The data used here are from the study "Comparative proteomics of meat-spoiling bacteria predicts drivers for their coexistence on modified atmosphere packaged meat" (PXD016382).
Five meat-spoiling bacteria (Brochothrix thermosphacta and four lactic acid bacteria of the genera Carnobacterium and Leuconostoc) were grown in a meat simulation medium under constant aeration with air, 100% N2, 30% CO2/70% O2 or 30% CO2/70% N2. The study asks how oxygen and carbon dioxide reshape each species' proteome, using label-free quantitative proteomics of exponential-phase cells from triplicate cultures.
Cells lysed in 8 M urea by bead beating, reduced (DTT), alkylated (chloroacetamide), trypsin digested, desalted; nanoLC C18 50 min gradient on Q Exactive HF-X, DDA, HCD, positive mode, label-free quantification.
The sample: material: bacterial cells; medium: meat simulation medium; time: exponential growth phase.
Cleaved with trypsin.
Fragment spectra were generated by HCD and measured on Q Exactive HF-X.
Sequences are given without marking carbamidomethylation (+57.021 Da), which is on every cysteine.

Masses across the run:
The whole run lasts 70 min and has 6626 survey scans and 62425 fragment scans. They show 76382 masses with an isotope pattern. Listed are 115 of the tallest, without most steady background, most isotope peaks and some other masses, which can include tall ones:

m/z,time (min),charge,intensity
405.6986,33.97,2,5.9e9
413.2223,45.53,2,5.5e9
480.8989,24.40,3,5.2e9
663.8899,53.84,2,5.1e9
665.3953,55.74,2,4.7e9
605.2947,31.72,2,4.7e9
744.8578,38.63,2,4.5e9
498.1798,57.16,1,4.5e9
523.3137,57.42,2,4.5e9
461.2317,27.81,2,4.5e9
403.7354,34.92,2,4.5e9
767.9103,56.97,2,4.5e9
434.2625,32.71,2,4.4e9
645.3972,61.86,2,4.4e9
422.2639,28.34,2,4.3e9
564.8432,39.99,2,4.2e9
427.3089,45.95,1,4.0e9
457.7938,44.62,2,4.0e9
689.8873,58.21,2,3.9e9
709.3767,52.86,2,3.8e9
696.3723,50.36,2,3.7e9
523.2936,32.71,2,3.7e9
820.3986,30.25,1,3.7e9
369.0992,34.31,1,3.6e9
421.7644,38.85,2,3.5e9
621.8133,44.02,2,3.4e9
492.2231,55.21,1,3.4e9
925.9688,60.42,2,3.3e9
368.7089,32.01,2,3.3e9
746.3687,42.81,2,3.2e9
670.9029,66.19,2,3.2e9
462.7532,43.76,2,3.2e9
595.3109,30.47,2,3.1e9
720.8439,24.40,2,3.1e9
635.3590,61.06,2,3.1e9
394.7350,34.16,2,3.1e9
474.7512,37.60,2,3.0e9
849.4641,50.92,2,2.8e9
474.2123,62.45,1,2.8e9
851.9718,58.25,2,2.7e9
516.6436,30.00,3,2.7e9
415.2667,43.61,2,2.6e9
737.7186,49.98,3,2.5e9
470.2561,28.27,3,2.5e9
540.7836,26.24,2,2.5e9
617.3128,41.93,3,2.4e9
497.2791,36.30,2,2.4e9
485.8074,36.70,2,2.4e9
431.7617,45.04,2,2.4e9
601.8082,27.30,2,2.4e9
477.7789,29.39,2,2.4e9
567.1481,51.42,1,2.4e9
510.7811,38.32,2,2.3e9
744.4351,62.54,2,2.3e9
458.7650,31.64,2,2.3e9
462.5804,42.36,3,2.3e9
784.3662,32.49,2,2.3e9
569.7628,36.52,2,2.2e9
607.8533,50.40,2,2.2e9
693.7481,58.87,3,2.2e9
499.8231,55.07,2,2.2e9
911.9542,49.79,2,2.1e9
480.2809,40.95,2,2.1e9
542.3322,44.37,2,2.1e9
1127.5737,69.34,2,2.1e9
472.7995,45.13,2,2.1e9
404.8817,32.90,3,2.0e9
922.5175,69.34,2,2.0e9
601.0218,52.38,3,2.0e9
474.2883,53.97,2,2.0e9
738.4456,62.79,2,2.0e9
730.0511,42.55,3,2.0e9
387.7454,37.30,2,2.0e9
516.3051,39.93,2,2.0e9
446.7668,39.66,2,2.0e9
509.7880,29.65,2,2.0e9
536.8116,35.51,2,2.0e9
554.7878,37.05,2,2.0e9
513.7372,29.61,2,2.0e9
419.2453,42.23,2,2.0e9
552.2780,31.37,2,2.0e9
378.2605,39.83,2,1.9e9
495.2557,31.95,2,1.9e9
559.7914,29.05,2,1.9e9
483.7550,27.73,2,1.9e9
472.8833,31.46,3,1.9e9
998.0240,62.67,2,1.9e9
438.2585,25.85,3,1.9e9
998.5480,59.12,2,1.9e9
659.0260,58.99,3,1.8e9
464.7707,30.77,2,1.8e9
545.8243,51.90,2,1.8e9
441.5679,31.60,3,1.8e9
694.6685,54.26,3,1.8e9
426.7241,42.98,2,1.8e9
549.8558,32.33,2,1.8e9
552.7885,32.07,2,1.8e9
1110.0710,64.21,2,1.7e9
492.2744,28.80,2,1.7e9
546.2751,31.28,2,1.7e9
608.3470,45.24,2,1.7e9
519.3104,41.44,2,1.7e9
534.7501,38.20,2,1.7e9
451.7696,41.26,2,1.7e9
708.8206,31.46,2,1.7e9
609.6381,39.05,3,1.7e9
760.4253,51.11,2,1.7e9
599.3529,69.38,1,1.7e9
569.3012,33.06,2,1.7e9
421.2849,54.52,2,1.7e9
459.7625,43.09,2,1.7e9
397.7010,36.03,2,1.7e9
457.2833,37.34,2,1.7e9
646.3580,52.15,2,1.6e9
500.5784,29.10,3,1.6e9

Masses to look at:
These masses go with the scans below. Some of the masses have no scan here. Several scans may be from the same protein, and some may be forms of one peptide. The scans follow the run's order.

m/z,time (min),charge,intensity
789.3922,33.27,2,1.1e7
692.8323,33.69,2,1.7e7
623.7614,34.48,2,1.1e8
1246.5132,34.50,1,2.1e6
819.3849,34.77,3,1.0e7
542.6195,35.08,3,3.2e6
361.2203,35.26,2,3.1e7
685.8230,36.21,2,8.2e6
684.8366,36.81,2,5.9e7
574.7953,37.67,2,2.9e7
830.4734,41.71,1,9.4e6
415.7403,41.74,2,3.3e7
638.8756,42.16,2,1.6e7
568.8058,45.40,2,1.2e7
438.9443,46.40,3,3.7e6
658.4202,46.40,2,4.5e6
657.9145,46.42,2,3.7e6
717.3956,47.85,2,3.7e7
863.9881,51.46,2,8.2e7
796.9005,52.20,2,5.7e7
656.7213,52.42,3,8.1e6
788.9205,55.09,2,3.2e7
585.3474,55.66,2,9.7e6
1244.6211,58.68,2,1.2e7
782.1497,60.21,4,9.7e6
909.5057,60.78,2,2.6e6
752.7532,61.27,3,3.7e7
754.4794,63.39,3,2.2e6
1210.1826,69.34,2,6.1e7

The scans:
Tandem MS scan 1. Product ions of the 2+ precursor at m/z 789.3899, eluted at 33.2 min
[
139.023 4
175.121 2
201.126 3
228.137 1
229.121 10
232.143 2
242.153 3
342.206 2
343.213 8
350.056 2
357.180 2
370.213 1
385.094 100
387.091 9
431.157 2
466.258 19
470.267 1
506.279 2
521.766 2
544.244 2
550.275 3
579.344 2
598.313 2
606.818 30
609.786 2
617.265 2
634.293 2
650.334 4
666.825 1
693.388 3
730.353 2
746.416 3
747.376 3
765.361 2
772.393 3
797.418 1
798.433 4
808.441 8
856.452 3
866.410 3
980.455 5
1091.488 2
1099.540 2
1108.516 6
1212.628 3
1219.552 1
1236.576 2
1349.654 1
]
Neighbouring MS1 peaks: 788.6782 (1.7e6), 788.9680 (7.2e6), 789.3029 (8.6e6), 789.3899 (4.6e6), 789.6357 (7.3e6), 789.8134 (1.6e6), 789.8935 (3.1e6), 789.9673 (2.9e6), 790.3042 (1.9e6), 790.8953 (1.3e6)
What each peak is:
175.121,y1
343.213,y3
506.279,y4
650.334,y6
765.361,y7
866.410,y8
980.455,y9
1108.516,y10
1236.576,y11
1349.654,y12
229.121,b2
342.206,b3
470.267,b4
1091.488,y10-NH3
1219.552,y11-NH3
609.786,y11-H2O++
666.825,y12-NH3++
201.126,a2
370.213,int LQQ
Suggested sequence: VELQQNTDGSYPAR
ID confidence: 0.99
Protein: Phage major tail protein, TP901-1 family (RAK27_06050, A0AAW9K1I5)

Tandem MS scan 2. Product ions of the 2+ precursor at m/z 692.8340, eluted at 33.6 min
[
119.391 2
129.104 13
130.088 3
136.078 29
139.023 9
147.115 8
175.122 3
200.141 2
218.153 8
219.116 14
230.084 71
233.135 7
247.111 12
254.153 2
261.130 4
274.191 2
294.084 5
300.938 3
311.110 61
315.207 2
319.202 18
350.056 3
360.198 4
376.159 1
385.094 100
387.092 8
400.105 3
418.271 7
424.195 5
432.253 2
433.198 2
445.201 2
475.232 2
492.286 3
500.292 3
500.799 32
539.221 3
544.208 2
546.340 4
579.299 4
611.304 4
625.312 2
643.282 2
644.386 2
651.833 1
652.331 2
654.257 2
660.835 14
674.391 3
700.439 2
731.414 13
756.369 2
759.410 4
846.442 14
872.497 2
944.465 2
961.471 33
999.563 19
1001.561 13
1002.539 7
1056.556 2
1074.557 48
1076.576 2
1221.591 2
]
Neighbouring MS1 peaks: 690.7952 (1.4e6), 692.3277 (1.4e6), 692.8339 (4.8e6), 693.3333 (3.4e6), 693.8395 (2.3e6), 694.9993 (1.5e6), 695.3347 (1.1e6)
What each peak is:
147.115,y1
218.153,y2
319.202,y3
418.271,y4
674.391,y6
731.414,y7
846.442,y8
961.471,y9
1074.557,y10
1221.591,y11
611.304,y11++
311.110,b2
424.195,b3
539.221,b4
654.257,b5
129.104,y1-H2O
130.088,y1-NH3
200.141,y2-H2O
1056.556,y10-H2O
579.299,y11-CH4SO++
247.111,b2-CH4SO
360.198,b3-CH4SO
660.835,precursor-CH4SO++
376.159,int M(ox)ID
136.078,imm(Y)
Suggested sequence: YM(ox)IDDGQQVTAK
ID confidence: 0.99
Protein: Glucokinase (RAK27_06255, A0AAW9JSJ6)

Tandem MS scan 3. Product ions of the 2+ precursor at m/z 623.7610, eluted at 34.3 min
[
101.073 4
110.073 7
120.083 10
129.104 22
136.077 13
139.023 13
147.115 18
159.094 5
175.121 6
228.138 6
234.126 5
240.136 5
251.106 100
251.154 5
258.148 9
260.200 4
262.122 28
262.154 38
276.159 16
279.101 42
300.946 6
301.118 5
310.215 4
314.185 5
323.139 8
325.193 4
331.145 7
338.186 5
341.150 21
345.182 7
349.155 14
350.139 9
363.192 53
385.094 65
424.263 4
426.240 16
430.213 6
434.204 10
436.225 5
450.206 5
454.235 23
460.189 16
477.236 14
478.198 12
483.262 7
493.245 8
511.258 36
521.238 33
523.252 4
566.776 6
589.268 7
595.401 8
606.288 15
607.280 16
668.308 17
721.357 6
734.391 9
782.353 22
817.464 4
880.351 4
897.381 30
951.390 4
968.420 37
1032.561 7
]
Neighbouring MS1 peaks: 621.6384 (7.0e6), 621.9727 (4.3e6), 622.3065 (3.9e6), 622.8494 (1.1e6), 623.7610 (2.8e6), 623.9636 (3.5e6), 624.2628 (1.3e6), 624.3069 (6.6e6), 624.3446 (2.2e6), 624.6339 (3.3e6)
What each peak is:
175.121,y1
262.154,y2
434.204,y4
521.238,y5
668.308,y6
782.353,y7
897.381,y8
968.420,y9
279.101,b2
350.139,b3
880.351,y8-NH3
951.390,y9-NH3
251.106,a2
301.118,int ADN
331.145,int NFS-H2O
349.155,int NFS
120.083,imm(F)
136.077,imm(Y)
Suggested sequence: DYADNFSGDSR
ID confidence: 0.99
Protein: Glucokinase (RAK27_06255, A0AAW9JSJ6)

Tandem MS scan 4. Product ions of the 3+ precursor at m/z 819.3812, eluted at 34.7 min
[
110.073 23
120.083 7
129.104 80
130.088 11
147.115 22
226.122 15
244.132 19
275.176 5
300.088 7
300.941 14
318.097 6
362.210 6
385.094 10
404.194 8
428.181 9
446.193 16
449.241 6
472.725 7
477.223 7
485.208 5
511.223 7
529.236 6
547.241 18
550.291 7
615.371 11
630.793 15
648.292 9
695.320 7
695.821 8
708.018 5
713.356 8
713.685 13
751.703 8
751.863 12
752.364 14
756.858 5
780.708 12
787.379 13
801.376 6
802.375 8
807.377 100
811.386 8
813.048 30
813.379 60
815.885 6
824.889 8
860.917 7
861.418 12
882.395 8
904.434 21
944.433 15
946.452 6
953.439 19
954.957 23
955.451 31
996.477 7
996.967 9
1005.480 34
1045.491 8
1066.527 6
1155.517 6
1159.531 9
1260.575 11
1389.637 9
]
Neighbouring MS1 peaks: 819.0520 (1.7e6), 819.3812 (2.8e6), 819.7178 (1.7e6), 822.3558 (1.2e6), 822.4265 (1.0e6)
What each peak is:
147.115,y1
275.176,y2
362.210,y3
449.241,y4
550.291,y5
807.377,y7
404.194,y7++
944.433,y8
472.725,y8++
1045.491,y9
1159.531,y10
1260.575,y11
630.793,y11++
1389.637,y12
695.320,y12++
751.863,y13++
787.379,y14++
860.917,y15++
904.434,y16++
954.957,y17++
1005.480,y18++
713.356,y19+++
751.703,y20+++
780.708,y21+++
318.097,b3
446.193,b4
547.241,b5
648.292,b6
882.395,b8
953.439,b9
477.223,b9++
1066.527,b10
824.889,b15++
129.104,y1-H2O
130.088,y1-NH3
946.452,y17-NH3++
996.477,y18-H2O++
996.967,y18-NH3++
300.088,b3-H2O
428.181,b4-H2O
529.236,b5-H2O
815.885,b15-H2O++
813.048,precursor-H2O+++
813.379,precursor-NH3+++
244.132,int DK
110.073,imm(H)
120.083,imm(F)
695.821,y12++ M+1
713.685,y19+++ M+1
752.364,y13++ M+1
861.418,y15++ M+1
955.451,y17++ M+1
Suggested sequence: DSDKTTSFAIETNTHPCTSSQK isolated at M+1
ID confidence: 0.99
Protein: Pyrroline-5-carboxylate reductase (proC, A0AAW9K0K0)

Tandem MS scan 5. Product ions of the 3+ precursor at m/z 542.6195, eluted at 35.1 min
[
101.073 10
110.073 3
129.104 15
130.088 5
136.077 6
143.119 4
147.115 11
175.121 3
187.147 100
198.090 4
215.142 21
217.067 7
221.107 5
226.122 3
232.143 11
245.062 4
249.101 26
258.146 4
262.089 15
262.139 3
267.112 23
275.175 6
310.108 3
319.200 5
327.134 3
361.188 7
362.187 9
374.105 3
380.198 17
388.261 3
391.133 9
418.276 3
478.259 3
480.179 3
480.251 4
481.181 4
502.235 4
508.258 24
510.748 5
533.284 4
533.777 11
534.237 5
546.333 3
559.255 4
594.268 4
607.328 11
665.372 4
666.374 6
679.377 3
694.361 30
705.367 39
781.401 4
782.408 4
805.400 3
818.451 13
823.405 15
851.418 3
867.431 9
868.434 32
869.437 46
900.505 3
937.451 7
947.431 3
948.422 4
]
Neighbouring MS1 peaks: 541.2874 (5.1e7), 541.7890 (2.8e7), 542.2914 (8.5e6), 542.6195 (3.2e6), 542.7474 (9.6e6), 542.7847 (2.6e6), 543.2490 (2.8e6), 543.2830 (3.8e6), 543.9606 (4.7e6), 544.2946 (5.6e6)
Compared with scan 2, the neutral mass is about 241.18 Da heavier. The peaks in common include scan 2's y1 and y3. Moved by the same mass: scan 2's b3 to 665.372 (b5 here).
What each peak is:
147.115,y1
319.200,y3
546.333,y5
665.372,b5
129.104,y1-H2O
130.088,y1-NH3
136.077,imm(Y)
Suggested sequence: LKYM(ox)IDDGQQVTAK
ID confidence: 0.90
Protein: Glucokinase (RAK27_06255, A0AAW9JSJ6)

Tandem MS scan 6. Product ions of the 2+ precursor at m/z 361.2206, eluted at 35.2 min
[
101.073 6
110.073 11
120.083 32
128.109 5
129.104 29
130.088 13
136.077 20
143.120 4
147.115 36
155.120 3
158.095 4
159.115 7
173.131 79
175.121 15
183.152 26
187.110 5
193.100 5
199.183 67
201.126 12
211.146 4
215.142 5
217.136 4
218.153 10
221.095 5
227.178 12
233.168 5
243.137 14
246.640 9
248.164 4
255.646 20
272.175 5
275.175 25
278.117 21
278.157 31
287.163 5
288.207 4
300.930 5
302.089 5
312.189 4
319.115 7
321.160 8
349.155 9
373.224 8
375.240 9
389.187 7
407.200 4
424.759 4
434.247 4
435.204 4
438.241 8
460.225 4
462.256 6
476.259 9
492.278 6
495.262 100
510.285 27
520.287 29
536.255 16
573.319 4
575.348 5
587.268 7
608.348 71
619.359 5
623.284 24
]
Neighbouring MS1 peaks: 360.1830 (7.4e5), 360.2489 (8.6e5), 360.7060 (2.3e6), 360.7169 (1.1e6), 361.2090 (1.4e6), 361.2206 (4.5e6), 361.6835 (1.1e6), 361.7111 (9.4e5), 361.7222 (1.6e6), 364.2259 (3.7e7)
What each peak is:
147.115,y1
218.153,y2
275.175,y3
438.241,y4
495.262,y5
608.348,y6
227.178,b2
129.104,y1-H2O
130.088,y1-NH3
201.126,y2-NH3
199.183,a2
278.117,int GYG
349.155,int GYGA
136.077,imm(Y)
Suggested sequence: ILGYGAK
ID confidence: 0.99
Protein: Phage major tail protein, TP901-1 family (RAK27_06050, A0AAW9K1I5)

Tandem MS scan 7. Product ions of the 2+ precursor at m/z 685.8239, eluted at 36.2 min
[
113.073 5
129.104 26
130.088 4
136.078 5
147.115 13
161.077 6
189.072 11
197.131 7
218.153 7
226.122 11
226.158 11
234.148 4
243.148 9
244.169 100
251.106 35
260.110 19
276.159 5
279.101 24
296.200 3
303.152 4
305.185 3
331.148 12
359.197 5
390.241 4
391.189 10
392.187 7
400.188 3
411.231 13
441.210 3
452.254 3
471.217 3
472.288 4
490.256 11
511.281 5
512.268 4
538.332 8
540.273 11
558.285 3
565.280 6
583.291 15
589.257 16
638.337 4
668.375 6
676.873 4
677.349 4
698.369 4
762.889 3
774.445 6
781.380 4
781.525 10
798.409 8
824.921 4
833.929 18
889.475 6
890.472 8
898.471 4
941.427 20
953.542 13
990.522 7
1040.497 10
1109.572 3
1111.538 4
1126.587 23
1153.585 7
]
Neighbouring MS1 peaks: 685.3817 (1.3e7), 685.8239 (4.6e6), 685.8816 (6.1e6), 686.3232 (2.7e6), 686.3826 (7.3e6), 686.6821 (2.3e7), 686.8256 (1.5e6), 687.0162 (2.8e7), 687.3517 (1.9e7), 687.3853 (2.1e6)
What each peak is:
147.115,y1
234.148,y2
305.185,y3
452.254,y4
941.427,y8
471.217,y8++
1040.497,y9
1111.538,y10
189.072,b2
260.110,b3
331.148,b4
129.104,y1-H2O
130.088,y1-NH3
161.077,a2
303.152,a4
Suggested sequence: GMAAVCSNQFASK
ID confidence: 0.99
Protein: Pyrroline-5-carboxylate reductase (proC, A0AAW9K0K0)
Probably co-isolated: SSNKGDPIVLDPK, 2+, precursor 685.38. Ions: y2 244.169, y3 359.197, b9 898.471, y9 953.542, b11 1126.587

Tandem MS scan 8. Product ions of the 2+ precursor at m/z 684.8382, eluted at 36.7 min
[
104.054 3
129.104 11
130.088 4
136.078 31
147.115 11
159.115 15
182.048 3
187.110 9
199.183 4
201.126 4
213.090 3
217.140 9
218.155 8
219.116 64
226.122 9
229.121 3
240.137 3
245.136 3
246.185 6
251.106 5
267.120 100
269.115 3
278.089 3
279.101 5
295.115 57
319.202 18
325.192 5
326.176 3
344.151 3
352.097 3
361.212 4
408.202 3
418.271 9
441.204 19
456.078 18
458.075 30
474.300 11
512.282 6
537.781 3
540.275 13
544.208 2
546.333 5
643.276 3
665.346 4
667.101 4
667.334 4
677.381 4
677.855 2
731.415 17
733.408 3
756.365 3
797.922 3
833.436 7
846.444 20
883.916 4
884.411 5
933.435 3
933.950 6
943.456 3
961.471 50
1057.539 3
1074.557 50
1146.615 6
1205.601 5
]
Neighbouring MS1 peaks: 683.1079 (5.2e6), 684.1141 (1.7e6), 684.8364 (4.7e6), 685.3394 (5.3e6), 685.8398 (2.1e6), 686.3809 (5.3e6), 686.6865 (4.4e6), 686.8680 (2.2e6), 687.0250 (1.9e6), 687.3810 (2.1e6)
Compared with scan 2, the neutral mass is about 15.99 Da lighter. Recurring here: scan 2's y1, y2, y3, y4, y7, y8, y9 and y10. Shifted by that mass: scan 2's b2 to 295.115, b3 to 408.202, y11 to 1205.601.
What each peak is:
147.115,y1
218.155,y2
319.202,y3
418.271,y4
546.333,y5
731.415,y7
846.444,y8
961.471,y9
1074.557,y10
537.781,y10++
1205.601,y11
295.115,b2
408.202,b3
129.104,y1-H2O
130.088,y1-NH3
201.126,y2-NH3
943.456,y9-H2O
1057.539,y10-NH3
267.120,a2
217.140,int MI-CO
229.121,int ID
245.136,int MI
344.151,int IDD
104.054,imm(M)
136.078,imm(Y)
Suggested sequence: YMIDDGQQVTAK
ID confidence: 0.99
Protein: Glucokinase (RAK27_06255, A0AAW9JSJ6)

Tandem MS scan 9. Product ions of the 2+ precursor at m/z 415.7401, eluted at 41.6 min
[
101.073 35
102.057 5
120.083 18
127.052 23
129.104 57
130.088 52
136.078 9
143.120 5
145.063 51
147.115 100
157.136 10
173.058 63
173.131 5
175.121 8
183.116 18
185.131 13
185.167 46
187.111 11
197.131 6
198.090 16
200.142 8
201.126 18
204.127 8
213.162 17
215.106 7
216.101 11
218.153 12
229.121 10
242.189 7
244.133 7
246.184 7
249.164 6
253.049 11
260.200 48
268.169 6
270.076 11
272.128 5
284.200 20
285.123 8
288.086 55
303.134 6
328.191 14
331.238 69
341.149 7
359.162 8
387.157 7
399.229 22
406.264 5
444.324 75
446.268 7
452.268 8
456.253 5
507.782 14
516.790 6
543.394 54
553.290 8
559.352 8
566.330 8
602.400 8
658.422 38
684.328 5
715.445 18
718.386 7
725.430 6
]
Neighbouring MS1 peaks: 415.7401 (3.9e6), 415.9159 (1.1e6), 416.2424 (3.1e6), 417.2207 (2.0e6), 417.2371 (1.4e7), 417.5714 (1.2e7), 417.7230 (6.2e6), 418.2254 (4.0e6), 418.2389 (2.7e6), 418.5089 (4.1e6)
What each peak is:
147.115,y1
260.200,y2
331.238,y3
444.324,y4
543.394,y5
658.422,y6
715.445,y7
173.058,b2
288.086,b3
387.157,b4
129.104,y1-H2O
130.088,y1-NH3
242.189,y2-H2O
270.076,b3-H2O
145.063,a2
359.162,a4
157.136,int LA-CO
185.131,int LA
185.167,int VL-CO
187.111,int DV-CO
213.162,int VL
215.106,int DV
272.128,int GDV
284.200,int VLA
328.191,int DVL
399.229,int DVLA
Suggested sequence: DGDVLAIK
ID confidence: 0.99
Protein: Glucokinase (RAK27_06255, A0AAW9JSJ6)

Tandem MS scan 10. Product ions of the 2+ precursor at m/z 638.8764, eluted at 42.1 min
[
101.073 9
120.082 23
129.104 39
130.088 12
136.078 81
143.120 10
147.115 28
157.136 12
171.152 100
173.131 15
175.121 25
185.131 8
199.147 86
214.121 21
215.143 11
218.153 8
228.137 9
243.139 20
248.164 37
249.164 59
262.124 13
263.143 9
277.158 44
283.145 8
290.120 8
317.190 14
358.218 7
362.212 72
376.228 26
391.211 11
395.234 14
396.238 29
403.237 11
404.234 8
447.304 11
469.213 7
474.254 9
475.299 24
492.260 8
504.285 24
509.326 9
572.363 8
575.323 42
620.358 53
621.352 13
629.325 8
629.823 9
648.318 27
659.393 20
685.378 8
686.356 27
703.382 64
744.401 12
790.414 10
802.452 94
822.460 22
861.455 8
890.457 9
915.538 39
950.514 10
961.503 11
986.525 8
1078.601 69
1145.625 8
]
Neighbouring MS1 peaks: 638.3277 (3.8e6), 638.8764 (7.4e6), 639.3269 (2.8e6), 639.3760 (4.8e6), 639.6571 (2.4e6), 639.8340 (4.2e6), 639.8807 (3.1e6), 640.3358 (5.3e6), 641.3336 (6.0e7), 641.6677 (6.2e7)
What each peak is:
147.115,y1
218.153,y2
403.237,y4
504.285,y5
575.323,y6
703.382,y7
802.452,y8
915.538,y9
1078.601,y10
199.147,b2
362.212,b3
475.299,b4
129.104,y1-H2O
130.088,y1-NH3
685.378,y7-H2O
686.356,y7-NH3
171.152,a2
447.304,a4
228.137,int VQ
249.164,int YL-CO
263.143,int VY
277.158,int YL
376.228,int VYL
101.073,imm(Q)
136.078,imm(Y)
Suggested sequence: VVYLVQATNAAK
ID confidence: 0.99
Protein: Phage major tail protein, TP901-1 family (RAK27_06050, A0AAW9K1I5)
Probably co-isolated: EAGAQYSGILGGR, 2+, precursor 639.83. Ions: y1 175.121, y6 572.363, y7 659.393, y8 822.460, y9 950.514

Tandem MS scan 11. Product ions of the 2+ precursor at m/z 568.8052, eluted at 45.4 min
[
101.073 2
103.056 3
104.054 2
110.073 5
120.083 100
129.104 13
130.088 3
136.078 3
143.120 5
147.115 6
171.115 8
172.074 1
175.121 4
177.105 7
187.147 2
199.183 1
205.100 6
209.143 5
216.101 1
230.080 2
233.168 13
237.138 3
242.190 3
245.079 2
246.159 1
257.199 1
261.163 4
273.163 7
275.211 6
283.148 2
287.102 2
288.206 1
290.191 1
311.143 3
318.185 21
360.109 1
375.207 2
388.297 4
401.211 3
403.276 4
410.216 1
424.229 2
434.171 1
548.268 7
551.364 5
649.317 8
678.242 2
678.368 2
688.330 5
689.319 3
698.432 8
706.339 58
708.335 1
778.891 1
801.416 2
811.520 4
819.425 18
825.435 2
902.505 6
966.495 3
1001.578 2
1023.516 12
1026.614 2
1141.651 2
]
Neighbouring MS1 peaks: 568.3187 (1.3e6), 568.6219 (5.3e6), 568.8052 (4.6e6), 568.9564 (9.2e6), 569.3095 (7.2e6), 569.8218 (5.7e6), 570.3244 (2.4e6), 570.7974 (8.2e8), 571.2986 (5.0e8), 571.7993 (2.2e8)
What each peak is:
175.121,y1
246.159,y2
548.268,y5
649.317,y6
706.339,y7
819.425,y8
410.216,y8++
966.495,y9
1023.516,y10
171.115,b2
318.185,b3
688.330,y7-H2O
689.319,y7-NH3
801.416,y8-H2O
401.211,y8-H2O++
143.120,a2
290.191,a3
172.074,int GN
177.105,int GF-CO
205.100,int GF
216.101,int GTG
233.168,int FI-CO
261.163,int FI
375.207,int GFIG
104.054,imm(M)
120.083,imm(F)
Suggested sequence: IGFIGTGNMAR
ID confidence: 0.99
Protein: Pyrroline-5-carboxylate reductase (proC, A0AAW9K0K0)

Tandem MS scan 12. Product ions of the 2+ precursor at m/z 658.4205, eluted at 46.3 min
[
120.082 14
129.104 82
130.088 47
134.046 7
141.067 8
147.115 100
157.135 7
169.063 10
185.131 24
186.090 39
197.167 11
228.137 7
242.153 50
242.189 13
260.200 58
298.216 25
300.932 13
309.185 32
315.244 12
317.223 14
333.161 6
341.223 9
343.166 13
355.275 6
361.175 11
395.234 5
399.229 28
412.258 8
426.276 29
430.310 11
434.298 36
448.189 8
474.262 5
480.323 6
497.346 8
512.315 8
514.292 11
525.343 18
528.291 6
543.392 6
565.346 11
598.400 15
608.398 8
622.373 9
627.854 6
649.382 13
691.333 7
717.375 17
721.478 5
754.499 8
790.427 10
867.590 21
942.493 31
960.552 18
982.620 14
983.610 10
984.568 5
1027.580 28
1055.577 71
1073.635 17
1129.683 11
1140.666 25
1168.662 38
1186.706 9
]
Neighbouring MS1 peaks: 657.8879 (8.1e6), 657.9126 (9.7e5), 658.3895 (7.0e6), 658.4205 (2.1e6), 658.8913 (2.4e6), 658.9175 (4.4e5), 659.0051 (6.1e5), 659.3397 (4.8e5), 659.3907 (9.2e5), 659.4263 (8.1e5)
What each peak is:
147.115,y1
960.552,y10
1073.635,y11
1186.706,y12
242.189,b2
355.275,b3
129.104,y1-H2O
130.088,y1-NH3
Suggested sequence: KLIGIDLGGTTVK isolated at M+1
ID confidence: 0.70
Protein: Glucokinase (RAK27_06255, A0AAW9JSJ6), if the peptide is right

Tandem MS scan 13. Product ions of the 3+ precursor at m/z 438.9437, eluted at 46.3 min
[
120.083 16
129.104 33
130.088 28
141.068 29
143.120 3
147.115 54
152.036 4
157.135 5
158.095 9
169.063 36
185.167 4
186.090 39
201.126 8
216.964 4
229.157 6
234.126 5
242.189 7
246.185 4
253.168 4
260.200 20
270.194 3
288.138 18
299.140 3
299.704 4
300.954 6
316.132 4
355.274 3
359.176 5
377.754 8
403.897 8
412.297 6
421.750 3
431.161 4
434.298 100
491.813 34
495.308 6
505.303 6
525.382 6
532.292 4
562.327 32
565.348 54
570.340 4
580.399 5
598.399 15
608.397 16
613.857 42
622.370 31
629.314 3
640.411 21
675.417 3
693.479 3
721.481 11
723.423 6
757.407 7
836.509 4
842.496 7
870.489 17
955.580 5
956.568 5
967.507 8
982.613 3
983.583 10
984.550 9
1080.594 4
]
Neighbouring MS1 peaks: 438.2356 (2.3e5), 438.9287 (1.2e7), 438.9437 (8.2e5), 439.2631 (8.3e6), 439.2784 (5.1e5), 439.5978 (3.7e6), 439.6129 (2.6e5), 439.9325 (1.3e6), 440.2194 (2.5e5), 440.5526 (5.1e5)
What each peak is:
147.115,y1
246.185,y2
505.303,y5
562.327,y6
675.417,y7
242.189,b2
355.274,b3
412.297,b4
525.382,b5
640.411,b6
129.104,y1-H2O
130.088,y1-NH3
229.157,y2-NH3
Suggested sequence: KLIGIDLGGTTVK
ID confidence: 0.99
Protein: Glucokinase (RAK27_06255, A0AAW9JSJ6)

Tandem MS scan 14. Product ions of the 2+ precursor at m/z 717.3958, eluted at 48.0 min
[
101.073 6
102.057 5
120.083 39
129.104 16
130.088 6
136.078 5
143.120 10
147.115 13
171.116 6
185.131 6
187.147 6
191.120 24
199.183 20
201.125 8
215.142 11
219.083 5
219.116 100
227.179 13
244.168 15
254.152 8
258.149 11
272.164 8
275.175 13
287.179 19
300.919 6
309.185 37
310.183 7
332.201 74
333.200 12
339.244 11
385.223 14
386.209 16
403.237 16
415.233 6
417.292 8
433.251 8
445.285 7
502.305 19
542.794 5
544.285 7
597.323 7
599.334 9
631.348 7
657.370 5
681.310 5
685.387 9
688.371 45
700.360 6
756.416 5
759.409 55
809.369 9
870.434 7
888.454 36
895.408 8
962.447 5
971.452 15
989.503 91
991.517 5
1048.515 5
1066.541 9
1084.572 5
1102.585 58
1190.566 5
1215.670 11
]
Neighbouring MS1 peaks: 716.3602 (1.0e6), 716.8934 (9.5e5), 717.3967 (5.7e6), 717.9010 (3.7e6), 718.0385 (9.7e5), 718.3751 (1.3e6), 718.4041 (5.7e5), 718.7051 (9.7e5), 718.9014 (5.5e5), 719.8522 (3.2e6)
What each peak is:
147.115,y1
275.175,y2
403.237,y3
502.305,y4
631.348,y5
688.371,y6
759.409,y7
888.454,y8
989.503,y9
1102.585,y10
1215.670,y11
219.116,b2
332.201,b3
445.285,b4
129.104,y1-H2O
130.088,y1-NH3
258.149,y2-NH3
385.223,y3-H2O
386.209,y3-NH3
870.434,y8-H2O
1084.572,y10-H2O
542.794,y10-H2O++
599.334,y11-H2O++
657.370,b6-H2O
191.120,a2
417.292,a4
185.131,int AI
187.147,int LT-CO
199.183,int IL-CO
215.142,int LT
227.179,int IL
101.073,imm(Q)
102.057,imm(E)
120.083,imm(F)
Suggested sequence: FAILTEAGEVQQK
ID confidence: 0.99
Protein: Glucokinase (RAK27_06255, A0AAW9JSJ6)

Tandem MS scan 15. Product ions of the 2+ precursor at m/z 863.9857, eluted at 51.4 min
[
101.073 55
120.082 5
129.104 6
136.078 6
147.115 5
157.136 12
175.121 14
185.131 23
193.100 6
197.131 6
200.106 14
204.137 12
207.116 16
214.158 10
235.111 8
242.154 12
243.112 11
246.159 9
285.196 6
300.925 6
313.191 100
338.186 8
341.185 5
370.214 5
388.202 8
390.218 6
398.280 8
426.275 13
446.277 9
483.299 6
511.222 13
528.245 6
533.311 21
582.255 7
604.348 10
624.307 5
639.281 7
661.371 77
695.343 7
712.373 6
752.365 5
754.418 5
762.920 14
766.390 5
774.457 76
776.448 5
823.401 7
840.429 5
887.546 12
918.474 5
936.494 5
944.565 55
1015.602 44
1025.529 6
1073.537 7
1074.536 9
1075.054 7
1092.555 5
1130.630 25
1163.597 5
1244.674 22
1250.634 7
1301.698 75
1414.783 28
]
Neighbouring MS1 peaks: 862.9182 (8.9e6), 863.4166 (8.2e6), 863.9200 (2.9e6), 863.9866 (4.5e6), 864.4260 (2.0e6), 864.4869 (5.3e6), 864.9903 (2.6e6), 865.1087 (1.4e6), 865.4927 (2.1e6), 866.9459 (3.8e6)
What each peak is:
175.121,y1
246.159,y2
446.277,y4
533.311,y5
604.348,y6
661.371,y7
774.457,y8
887.546,y9
944.565,y10
1015.602,y11
1130.630,y12
1244.674,y13
1301.698,y14
1414.783,y15
185.131,b2
313.191,b3
426.275,b4
483.299,b5
712.373,b7
840.429,b9
762.920,y16-H2O++
695.343,b7-NH3
766.390,b8-NH3
823.401,b9-NH3
936.494,b10-NH3
157.136,a2
285.196,a3
398.280,a4
200.106,int AQ
214.158,int QL-CO
242.154,int QL
370.214,int AQLG
101.073,imm(Q)
Suggested sequence: LAQLGNDAGIIGASSLAR
ID confidence: 0.99
Protein: Glucokinase (RAK27_06255, A0AAW9JSJ6)

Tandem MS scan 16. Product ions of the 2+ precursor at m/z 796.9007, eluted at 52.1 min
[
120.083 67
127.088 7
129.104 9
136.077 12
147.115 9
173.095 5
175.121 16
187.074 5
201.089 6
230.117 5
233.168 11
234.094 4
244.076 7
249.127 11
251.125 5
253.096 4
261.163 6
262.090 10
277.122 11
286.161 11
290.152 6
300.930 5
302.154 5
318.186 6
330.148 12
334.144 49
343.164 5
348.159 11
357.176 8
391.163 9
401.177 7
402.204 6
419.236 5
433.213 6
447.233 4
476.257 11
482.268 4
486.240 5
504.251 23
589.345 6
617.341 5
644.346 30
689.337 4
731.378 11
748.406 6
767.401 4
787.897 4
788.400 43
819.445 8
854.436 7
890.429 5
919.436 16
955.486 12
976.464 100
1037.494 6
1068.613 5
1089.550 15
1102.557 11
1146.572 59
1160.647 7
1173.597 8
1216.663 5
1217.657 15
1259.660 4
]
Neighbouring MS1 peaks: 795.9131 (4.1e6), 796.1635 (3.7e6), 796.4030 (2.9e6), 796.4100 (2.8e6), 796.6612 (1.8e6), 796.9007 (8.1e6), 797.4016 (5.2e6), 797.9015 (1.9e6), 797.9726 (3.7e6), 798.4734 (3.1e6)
What each peak is:
175.121,y1
290.152,y2
644.346,y6
731.378,y7
788.400,y8
919.436,y9
976.464,y10
1089.550,y11
1146.572,y12
1259.660,y13
187.074,b2
334.144,b3
447.233,b4
504.251,b5
617.341,b6
486.240,b5-H2O
419.236,a4
476.257,a5
589.345,a6
787.897,precursor-H2O++
233.168,int FI-CO
261.163,int FI
318.186,int FIG
343.164,int SPGT
433.213,int DFIG
120.083,imm(F)
Suggested sequence: ADFIGIGMGSPGTVDR
ID confidence: 0.99
Protein: Glucokinase (RAK27_06255, A0AAW9JSJ6)
Probably co-isolated: EFAAAFTSGVETAYK, 2+, precursor 796.40. Ions: y1 147.115, b2 277.122, b3 348.159, y4 482.268, y7 767.401, y8 854.436, y9 955.486, y10 1102.557, y11 1173.597

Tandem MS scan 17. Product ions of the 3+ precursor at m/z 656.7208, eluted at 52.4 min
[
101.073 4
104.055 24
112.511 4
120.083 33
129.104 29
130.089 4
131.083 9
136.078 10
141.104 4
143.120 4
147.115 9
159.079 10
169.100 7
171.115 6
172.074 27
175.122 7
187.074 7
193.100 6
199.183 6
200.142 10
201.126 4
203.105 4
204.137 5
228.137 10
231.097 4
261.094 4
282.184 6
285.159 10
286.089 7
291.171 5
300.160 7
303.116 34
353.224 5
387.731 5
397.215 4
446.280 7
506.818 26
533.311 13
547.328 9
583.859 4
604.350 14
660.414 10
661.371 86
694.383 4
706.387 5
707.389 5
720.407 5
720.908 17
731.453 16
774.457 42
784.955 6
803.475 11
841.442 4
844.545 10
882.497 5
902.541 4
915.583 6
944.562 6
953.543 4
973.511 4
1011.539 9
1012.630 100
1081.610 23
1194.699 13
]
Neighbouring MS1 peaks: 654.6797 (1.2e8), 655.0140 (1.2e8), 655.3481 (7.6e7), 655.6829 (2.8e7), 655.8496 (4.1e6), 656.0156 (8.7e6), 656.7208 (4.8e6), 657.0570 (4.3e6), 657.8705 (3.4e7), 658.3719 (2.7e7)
Compared with scan 15, the neutral mass is about 241.18 Da heavier. Recurring here: that scan's y1, y4, y5, y6, y7, y8 and y10. Shifted by that mass: that scan's b7 to 953.543 (b9 here), b9 to 1081.610 (b11 here).
What each peak is:
175.122,y1
446.280,y4
533.311,y5
604.350,y6
661.371,y7
774.457,y8
387.731,y8++
944.562,y10
953.543,b9
1081.610,b11
1194.699,b12
285.159,int LGN
101.073,imm(Q)
Suggested sequence: IKLAQLGNDAGIIGASSLAR
ID confidence: 0.90
Protein: Glucokinase (RAK27_06255, A0AAW9JSJ6)

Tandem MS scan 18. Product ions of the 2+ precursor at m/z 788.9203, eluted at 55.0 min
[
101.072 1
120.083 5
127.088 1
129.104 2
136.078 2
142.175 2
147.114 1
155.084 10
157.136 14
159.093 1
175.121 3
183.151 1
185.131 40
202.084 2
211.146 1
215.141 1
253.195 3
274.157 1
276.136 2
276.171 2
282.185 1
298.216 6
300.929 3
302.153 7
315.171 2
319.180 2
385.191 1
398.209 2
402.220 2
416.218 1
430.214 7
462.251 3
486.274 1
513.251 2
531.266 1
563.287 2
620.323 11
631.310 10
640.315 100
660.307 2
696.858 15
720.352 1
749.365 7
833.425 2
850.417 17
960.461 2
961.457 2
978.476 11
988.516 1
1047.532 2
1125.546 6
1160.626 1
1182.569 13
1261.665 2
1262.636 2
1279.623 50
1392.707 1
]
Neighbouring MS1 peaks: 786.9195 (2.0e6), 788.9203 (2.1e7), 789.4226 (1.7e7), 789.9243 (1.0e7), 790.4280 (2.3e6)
What each peak is:
175.121,y1
276.171,y2
462.251,y3
620.323,y5
749.365,y6
850.417,y7
978.476,y8
1125.546,y9
1182.569,y10
1279.623,y11
640.315,y11++
1392.707,y12
696.858,y12++
185.131,b2
298.216,b3
960.461,y8-H2O
961.457,y8-NH3
631.310,y11-H2O++
157.136,a2
127.088,int PG-CO
155.084,int PG
183.151,int LP-CO
211.146,int LP
276.136,int FQ
302.153,int PGF
430.214,int PGFQ
531.266,int PGFQT
660.307,int PGFQTE
101.072,imm(Q)
120.083,imm(F)
159.093,imm(W)
Suggested sequence: ALLPGFQTEGTWTR
ID confidence: 0.99
Protein: Phage major tail protein, TP901-1 family (RAK27_06050, A0AAW9K1I5)

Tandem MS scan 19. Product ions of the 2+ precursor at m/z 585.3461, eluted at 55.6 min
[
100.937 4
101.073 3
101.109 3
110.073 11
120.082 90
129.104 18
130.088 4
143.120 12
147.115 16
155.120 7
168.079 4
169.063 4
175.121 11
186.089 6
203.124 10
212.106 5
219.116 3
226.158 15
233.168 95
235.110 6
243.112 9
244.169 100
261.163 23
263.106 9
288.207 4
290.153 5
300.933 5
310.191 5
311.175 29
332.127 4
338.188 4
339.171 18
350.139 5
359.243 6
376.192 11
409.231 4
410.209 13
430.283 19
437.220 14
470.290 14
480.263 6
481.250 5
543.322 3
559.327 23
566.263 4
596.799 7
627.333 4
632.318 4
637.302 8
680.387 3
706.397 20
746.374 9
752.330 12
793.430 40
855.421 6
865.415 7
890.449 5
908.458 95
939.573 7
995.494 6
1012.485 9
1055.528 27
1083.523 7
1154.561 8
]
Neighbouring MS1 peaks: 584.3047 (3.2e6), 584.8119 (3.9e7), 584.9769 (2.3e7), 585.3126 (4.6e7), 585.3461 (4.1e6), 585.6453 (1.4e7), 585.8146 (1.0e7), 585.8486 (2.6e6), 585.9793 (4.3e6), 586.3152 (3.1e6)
What each peak is:
147.115,y1
939.573,y9
470.290,y9++
129.104,y1-H2O
130.088,y1-NH3
203.124,a2
101.109,imm(K)
Suggested sequence: VMPNLNALIGK
ID confidence: 0.60
Protein: Pyrroline-5-carboxylate reductase (proC, A0AAW9K0K0), if the peptide is right

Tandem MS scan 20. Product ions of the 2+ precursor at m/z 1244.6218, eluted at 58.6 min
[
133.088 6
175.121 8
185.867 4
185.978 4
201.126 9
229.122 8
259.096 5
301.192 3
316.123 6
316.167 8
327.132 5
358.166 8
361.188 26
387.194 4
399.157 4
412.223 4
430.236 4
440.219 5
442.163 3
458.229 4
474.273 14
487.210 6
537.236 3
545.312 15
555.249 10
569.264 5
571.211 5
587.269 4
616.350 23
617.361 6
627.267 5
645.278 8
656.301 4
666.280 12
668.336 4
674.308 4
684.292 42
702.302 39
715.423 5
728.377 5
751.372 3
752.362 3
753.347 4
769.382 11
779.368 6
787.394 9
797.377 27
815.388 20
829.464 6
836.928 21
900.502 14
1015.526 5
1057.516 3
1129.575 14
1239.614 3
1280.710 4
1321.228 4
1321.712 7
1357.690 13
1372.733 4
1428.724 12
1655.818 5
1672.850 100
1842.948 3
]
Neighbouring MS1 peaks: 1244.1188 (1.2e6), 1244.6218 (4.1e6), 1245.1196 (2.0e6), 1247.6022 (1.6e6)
What each peak is:
175.121,y1
361.188,y3
474.273,y4
545.312,y5
616.350,y6
715.423,y7
829.464,y8
900.502,y9
1015.526,y10
1129.575,y11
1357.690,y13
1428.724,y14
1672.850,y16
836.928,y16++
1842.948,y18
229.122,b2
358.166,b3
487.210,b4
645.278,b6
702.302,b7
815.388,b8
1655.818,y16-NH3
627.267,b6-H2O
684.292,b7-H2O
797.377,b8-H2O
201.126,a2
674.308,a7
787.394,a8
259.096,int EE
316.167,int PFA
Suggested sequence: DIEEGTGIPFAIDNDANVAALGER isolated at M+1
ID confidence: 0.99
Protein: Glucokinase (RAK27_06255, A0AAW9JSJ6)

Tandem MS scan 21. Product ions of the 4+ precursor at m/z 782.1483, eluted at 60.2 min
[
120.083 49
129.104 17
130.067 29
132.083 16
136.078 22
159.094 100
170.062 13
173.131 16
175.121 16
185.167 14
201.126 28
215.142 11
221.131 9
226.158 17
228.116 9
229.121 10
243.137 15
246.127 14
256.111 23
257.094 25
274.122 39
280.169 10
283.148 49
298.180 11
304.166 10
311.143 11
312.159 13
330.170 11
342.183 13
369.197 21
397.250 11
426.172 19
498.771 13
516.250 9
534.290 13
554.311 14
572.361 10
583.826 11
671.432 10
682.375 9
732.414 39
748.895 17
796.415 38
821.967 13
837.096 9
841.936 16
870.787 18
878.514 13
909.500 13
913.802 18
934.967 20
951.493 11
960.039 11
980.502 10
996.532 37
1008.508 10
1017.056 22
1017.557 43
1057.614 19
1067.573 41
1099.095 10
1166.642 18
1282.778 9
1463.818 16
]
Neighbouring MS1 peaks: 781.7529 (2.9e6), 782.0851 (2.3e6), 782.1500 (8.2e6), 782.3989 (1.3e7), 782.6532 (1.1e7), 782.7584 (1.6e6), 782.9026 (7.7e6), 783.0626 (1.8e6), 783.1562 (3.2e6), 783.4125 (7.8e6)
What each peak is:
175.121,y1
304.166,y2
554.311,y4
682.375,y5
796.415,y6
909.500,y7
996.532,y8
498.771,y8++
1067.573,y9
534.290,y9++
1166.642,y10
583.826,y10++
1463.818,y13
732.414,y13++
837.096,y23+++
870.787,y24+++
913.802,y25+++
951.493,y26+++
980.502,y27+++
274.122,b2
516.250,b4
256.111,b2-H2O
369.197,b3-H2O
246.127,a2
173.131,int SI-CO
201.126,int SI
215.142,int IE-CO
243.137,int IE
280.169,int PSI-H2O
298.180,int PSI
312.159,int SIE-H2O
330.170,int SIE
397.250,int IVPS
159.094,imm(W)
Suggested sequence: WSIETDSDDEGSKIVPSIVASINQHLER
ID confidence: 0.99
Protein: Glucokinase (RAK27_06255, A0AAW9JSJ6)

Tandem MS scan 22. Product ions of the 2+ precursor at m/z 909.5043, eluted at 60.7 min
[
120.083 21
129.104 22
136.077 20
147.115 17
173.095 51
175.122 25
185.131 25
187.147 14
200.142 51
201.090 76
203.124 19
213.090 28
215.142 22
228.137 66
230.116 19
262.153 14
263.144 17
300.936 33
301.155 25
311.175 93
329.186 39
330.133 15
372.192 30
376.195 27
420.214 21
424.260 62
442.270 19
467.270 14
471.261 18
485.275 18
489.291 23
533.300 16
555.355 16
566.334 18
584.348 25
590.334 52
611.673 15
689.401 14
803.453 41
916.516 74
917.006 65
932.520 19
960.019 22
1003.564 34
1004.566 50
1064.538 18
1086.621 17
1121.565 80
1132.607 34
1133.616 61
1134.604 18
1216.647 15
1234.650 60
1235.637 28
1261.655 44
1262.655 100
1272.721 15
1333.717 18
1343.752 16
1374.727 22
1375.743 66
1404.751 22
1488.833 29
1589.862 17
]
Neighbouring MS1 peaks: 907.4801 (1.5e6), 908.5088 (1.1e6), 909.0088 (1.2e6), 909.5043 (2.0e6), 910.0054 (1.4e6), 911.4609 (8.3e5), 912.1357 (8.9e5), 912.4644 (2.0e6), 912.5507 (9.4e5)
What each peak is:
147.115,y1
420.214,y4
533.300,y5
1064.538,y10
1121.565,y11
1234.650,y12
1333.717,y13
1404.751,y14
185.131,b2
485.275,b5
584.348,b6
129.104,y1-H2O
1216.647,y12-H2O
467.270,b5-H2O
566.334,b6-H2O
Suggested sequence: IATQAVLGSAEMLLASDK
ID confidence: 0.99
Protein: Pyrroline-5-carboxylate reductase (proC, A0AAW9K0K0)

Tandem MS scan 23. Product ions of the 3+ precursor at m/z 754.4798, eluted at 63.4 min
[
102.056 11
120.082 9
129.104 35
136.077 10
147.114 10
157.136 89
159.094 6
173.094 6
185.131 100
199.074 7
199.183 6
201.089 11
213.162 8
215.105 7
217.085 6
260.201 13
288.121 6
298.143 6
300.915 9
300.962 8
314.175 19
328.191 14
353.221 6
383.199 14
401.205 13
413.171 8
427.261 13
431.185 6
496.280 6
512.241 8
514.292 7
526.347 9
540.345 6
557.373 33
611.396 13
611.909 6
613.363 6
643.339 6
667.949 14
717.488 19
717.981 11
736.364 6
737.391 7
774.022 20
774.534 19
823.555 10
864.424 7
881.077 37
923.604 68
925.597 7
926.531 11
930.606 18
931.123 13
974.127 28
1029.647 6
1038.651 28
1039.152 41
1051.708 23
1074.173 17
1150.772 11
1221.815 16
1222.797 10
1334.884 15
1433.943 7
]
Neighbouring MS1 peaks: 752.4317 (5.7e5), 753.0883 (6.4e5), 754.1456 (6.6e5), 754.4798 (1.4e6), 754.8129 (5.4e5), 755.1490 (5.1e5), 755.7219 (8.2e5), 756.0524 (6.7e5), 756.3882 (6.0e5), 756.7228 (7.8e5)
What each peak is:
147.114,y1
260.201,y2
557.373,y5
923.604,y9
1051.708,y10
526.347,y10++
1150.772,y11
1221.815,y12
611.396,y12++
1334.884,y13
667.949,y13++
1433.943,y14
717.488,y14++
774.022,y15++
823.555,y16++
881.077,y17++
930.606,y18++
974.127,y19++
1038.651,y20++
1074.173,y21++
185.131,b2
314.175,b3
401.205,b4
926.531,b9
129.104,y1-H2O
540.345,y5-NH3
1029.647,y20-H2O++
383.199,b4-H2O
157.136,a2
173.094,int AE-CO
199.074,int ES-H2O
201.089,int AE
213.162,int VL
215.105,int VD
217.085,int ES
288.121,int AES
328.191,int DVL
427.261,int VDVL
431.185,int ESVD
102.056,imm(E)
1039.152,y20++ M+1
Suggested sequence: LAESVDVLVLAVKPGVIPTVLK isolated at M+1
ID confidence: 0.99
Protein: Pyrroline-5-carboxylate reductase (proC, A0AAW9K0K0)

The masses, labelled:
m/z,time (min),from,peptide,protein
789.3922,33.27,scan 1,VELQQNTDGSYPAR,"Phage major tail protein, TP901-1 family (A0AAW9K1I5)"
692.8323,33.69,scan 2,YM(ox)IDDGQQVTAK,Glucokinase (A0AAW9JSJ6)
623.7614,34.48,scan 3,DYADNFSGDSR,Glucokinase (A0AAW9JSJ6)
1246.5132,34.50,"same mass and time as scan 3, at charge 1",DYADNFSGDSR,Glucokinase (A0AAW9JSJ6)
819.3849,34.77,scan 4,DSDKTTSFAIETNTHPCTSSQK isolated at M+1,proC
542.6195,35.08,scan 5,LKYM(ox)IDDGQQVTAK,Glucokinase (A0AAW9JSJ6)
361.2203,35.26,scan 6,ILGYGAK,"Phage major tail protein, TP901-1 family (A0AAW9K1I5)"
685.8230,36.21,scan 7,GMAAVCSNQFASK,proC
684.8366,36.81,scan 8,YMIDDGQQVTAK,Glucokinase (A0AAW9JSJ6)
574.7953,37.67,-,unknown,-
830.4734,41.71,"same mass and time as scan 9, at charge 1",DGDVLAIK,Glucokinase (A0AAW9JSJ6)
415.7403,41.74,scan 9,DGDVLAIK,Glucokinase (A0AAW9JSJ6)
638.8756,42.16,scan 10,VVYLVQATNAAK,"Phage major tail protein, TP901-1 family (A0AAW9K1I5)"
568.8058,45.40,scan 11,IGFIGTGNMAR,proC
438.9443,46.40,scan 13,KLIGIDLGGTTVK,Glucokinase (A0AAW9JSJ6)
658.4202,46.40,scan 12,KLIGIDLGGTTVK isolated at M+1 (uncertain),"Glucokinase (A0AAW9JSJ6), if the peptide is right"
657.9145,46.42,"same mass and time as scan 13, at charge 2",KLIGIDLGGTTVK,Glucokinase (A0AAW9JSJ6)
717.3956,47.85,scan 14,FAILTEAGEVQQK,Glucokinase (A0AAW9JSJ6)
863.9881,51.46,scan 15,LAQLGNDAGIIGASSLAR,Glucokinase (A0AAW9JSJ6)
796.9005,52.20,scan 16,ADFIGIGMGSPGTVDR,Glucokinase (A0AAW9JSJ6)
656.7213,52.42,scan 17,IKLAQLGNDAGIIGASSLAR,Glucokinase (A0AAW9JSJ6)
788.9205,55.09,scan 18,ALLPGFQTEGTWTR,"Phage major tail protein, TP901-1 family (A0AAW9K1I5)"
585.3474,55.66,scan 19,VMPNLNALIGK (uncertain),"proC, if the peptide is right"
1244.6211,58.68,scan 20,DIEEGTGIPFAIDNDANVAALGER isolated at M+1,Glucokinase (A0AAW9JSJ6)
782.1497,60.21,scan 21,WSIETDSDDEGSKIVPSIVASINQHLER,Glucokinase (A0AAW9JSJ6)
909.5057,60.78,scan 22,IATQAVLGSAEMLLASDK,proC
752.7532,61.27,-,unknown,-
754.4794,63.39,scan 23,LAESVDVLVLAVKPGVIPTVLK isolated at M+1,proC
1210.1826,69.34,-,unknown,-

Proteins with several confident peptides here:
- Scans 1, 6, 10 and 18: 4 peptides of Phage major tail protein, TP901-1 family (RAK27_06050, A0AAW9K1I5). These scans cover residues 11-22, 26-39, 53-59 and 94-107 of its 174 residues.
- Scans 2, 3, 5, 8, 9, 13, 14, 15, 16, 17, 20 and 21: 11 peptides of Glucokinase (RAK27_06255, A0AAW9JSJ6). These scans cover residues 4-57, 63-78, 100-123, 199-223, 231-238 and 298-317 of its 322 residues. Scan 12 may belong here too.
- Scans 4, 7, 11, 22 and 23: 5 peptides of Pyrroline-5-carboxylate reductase (proC, A0AAW9K0K0). These scans cover residues 3-13, 36-79, 130-142 and 204-221 of its 270 residues. Scan 19 may belong here too.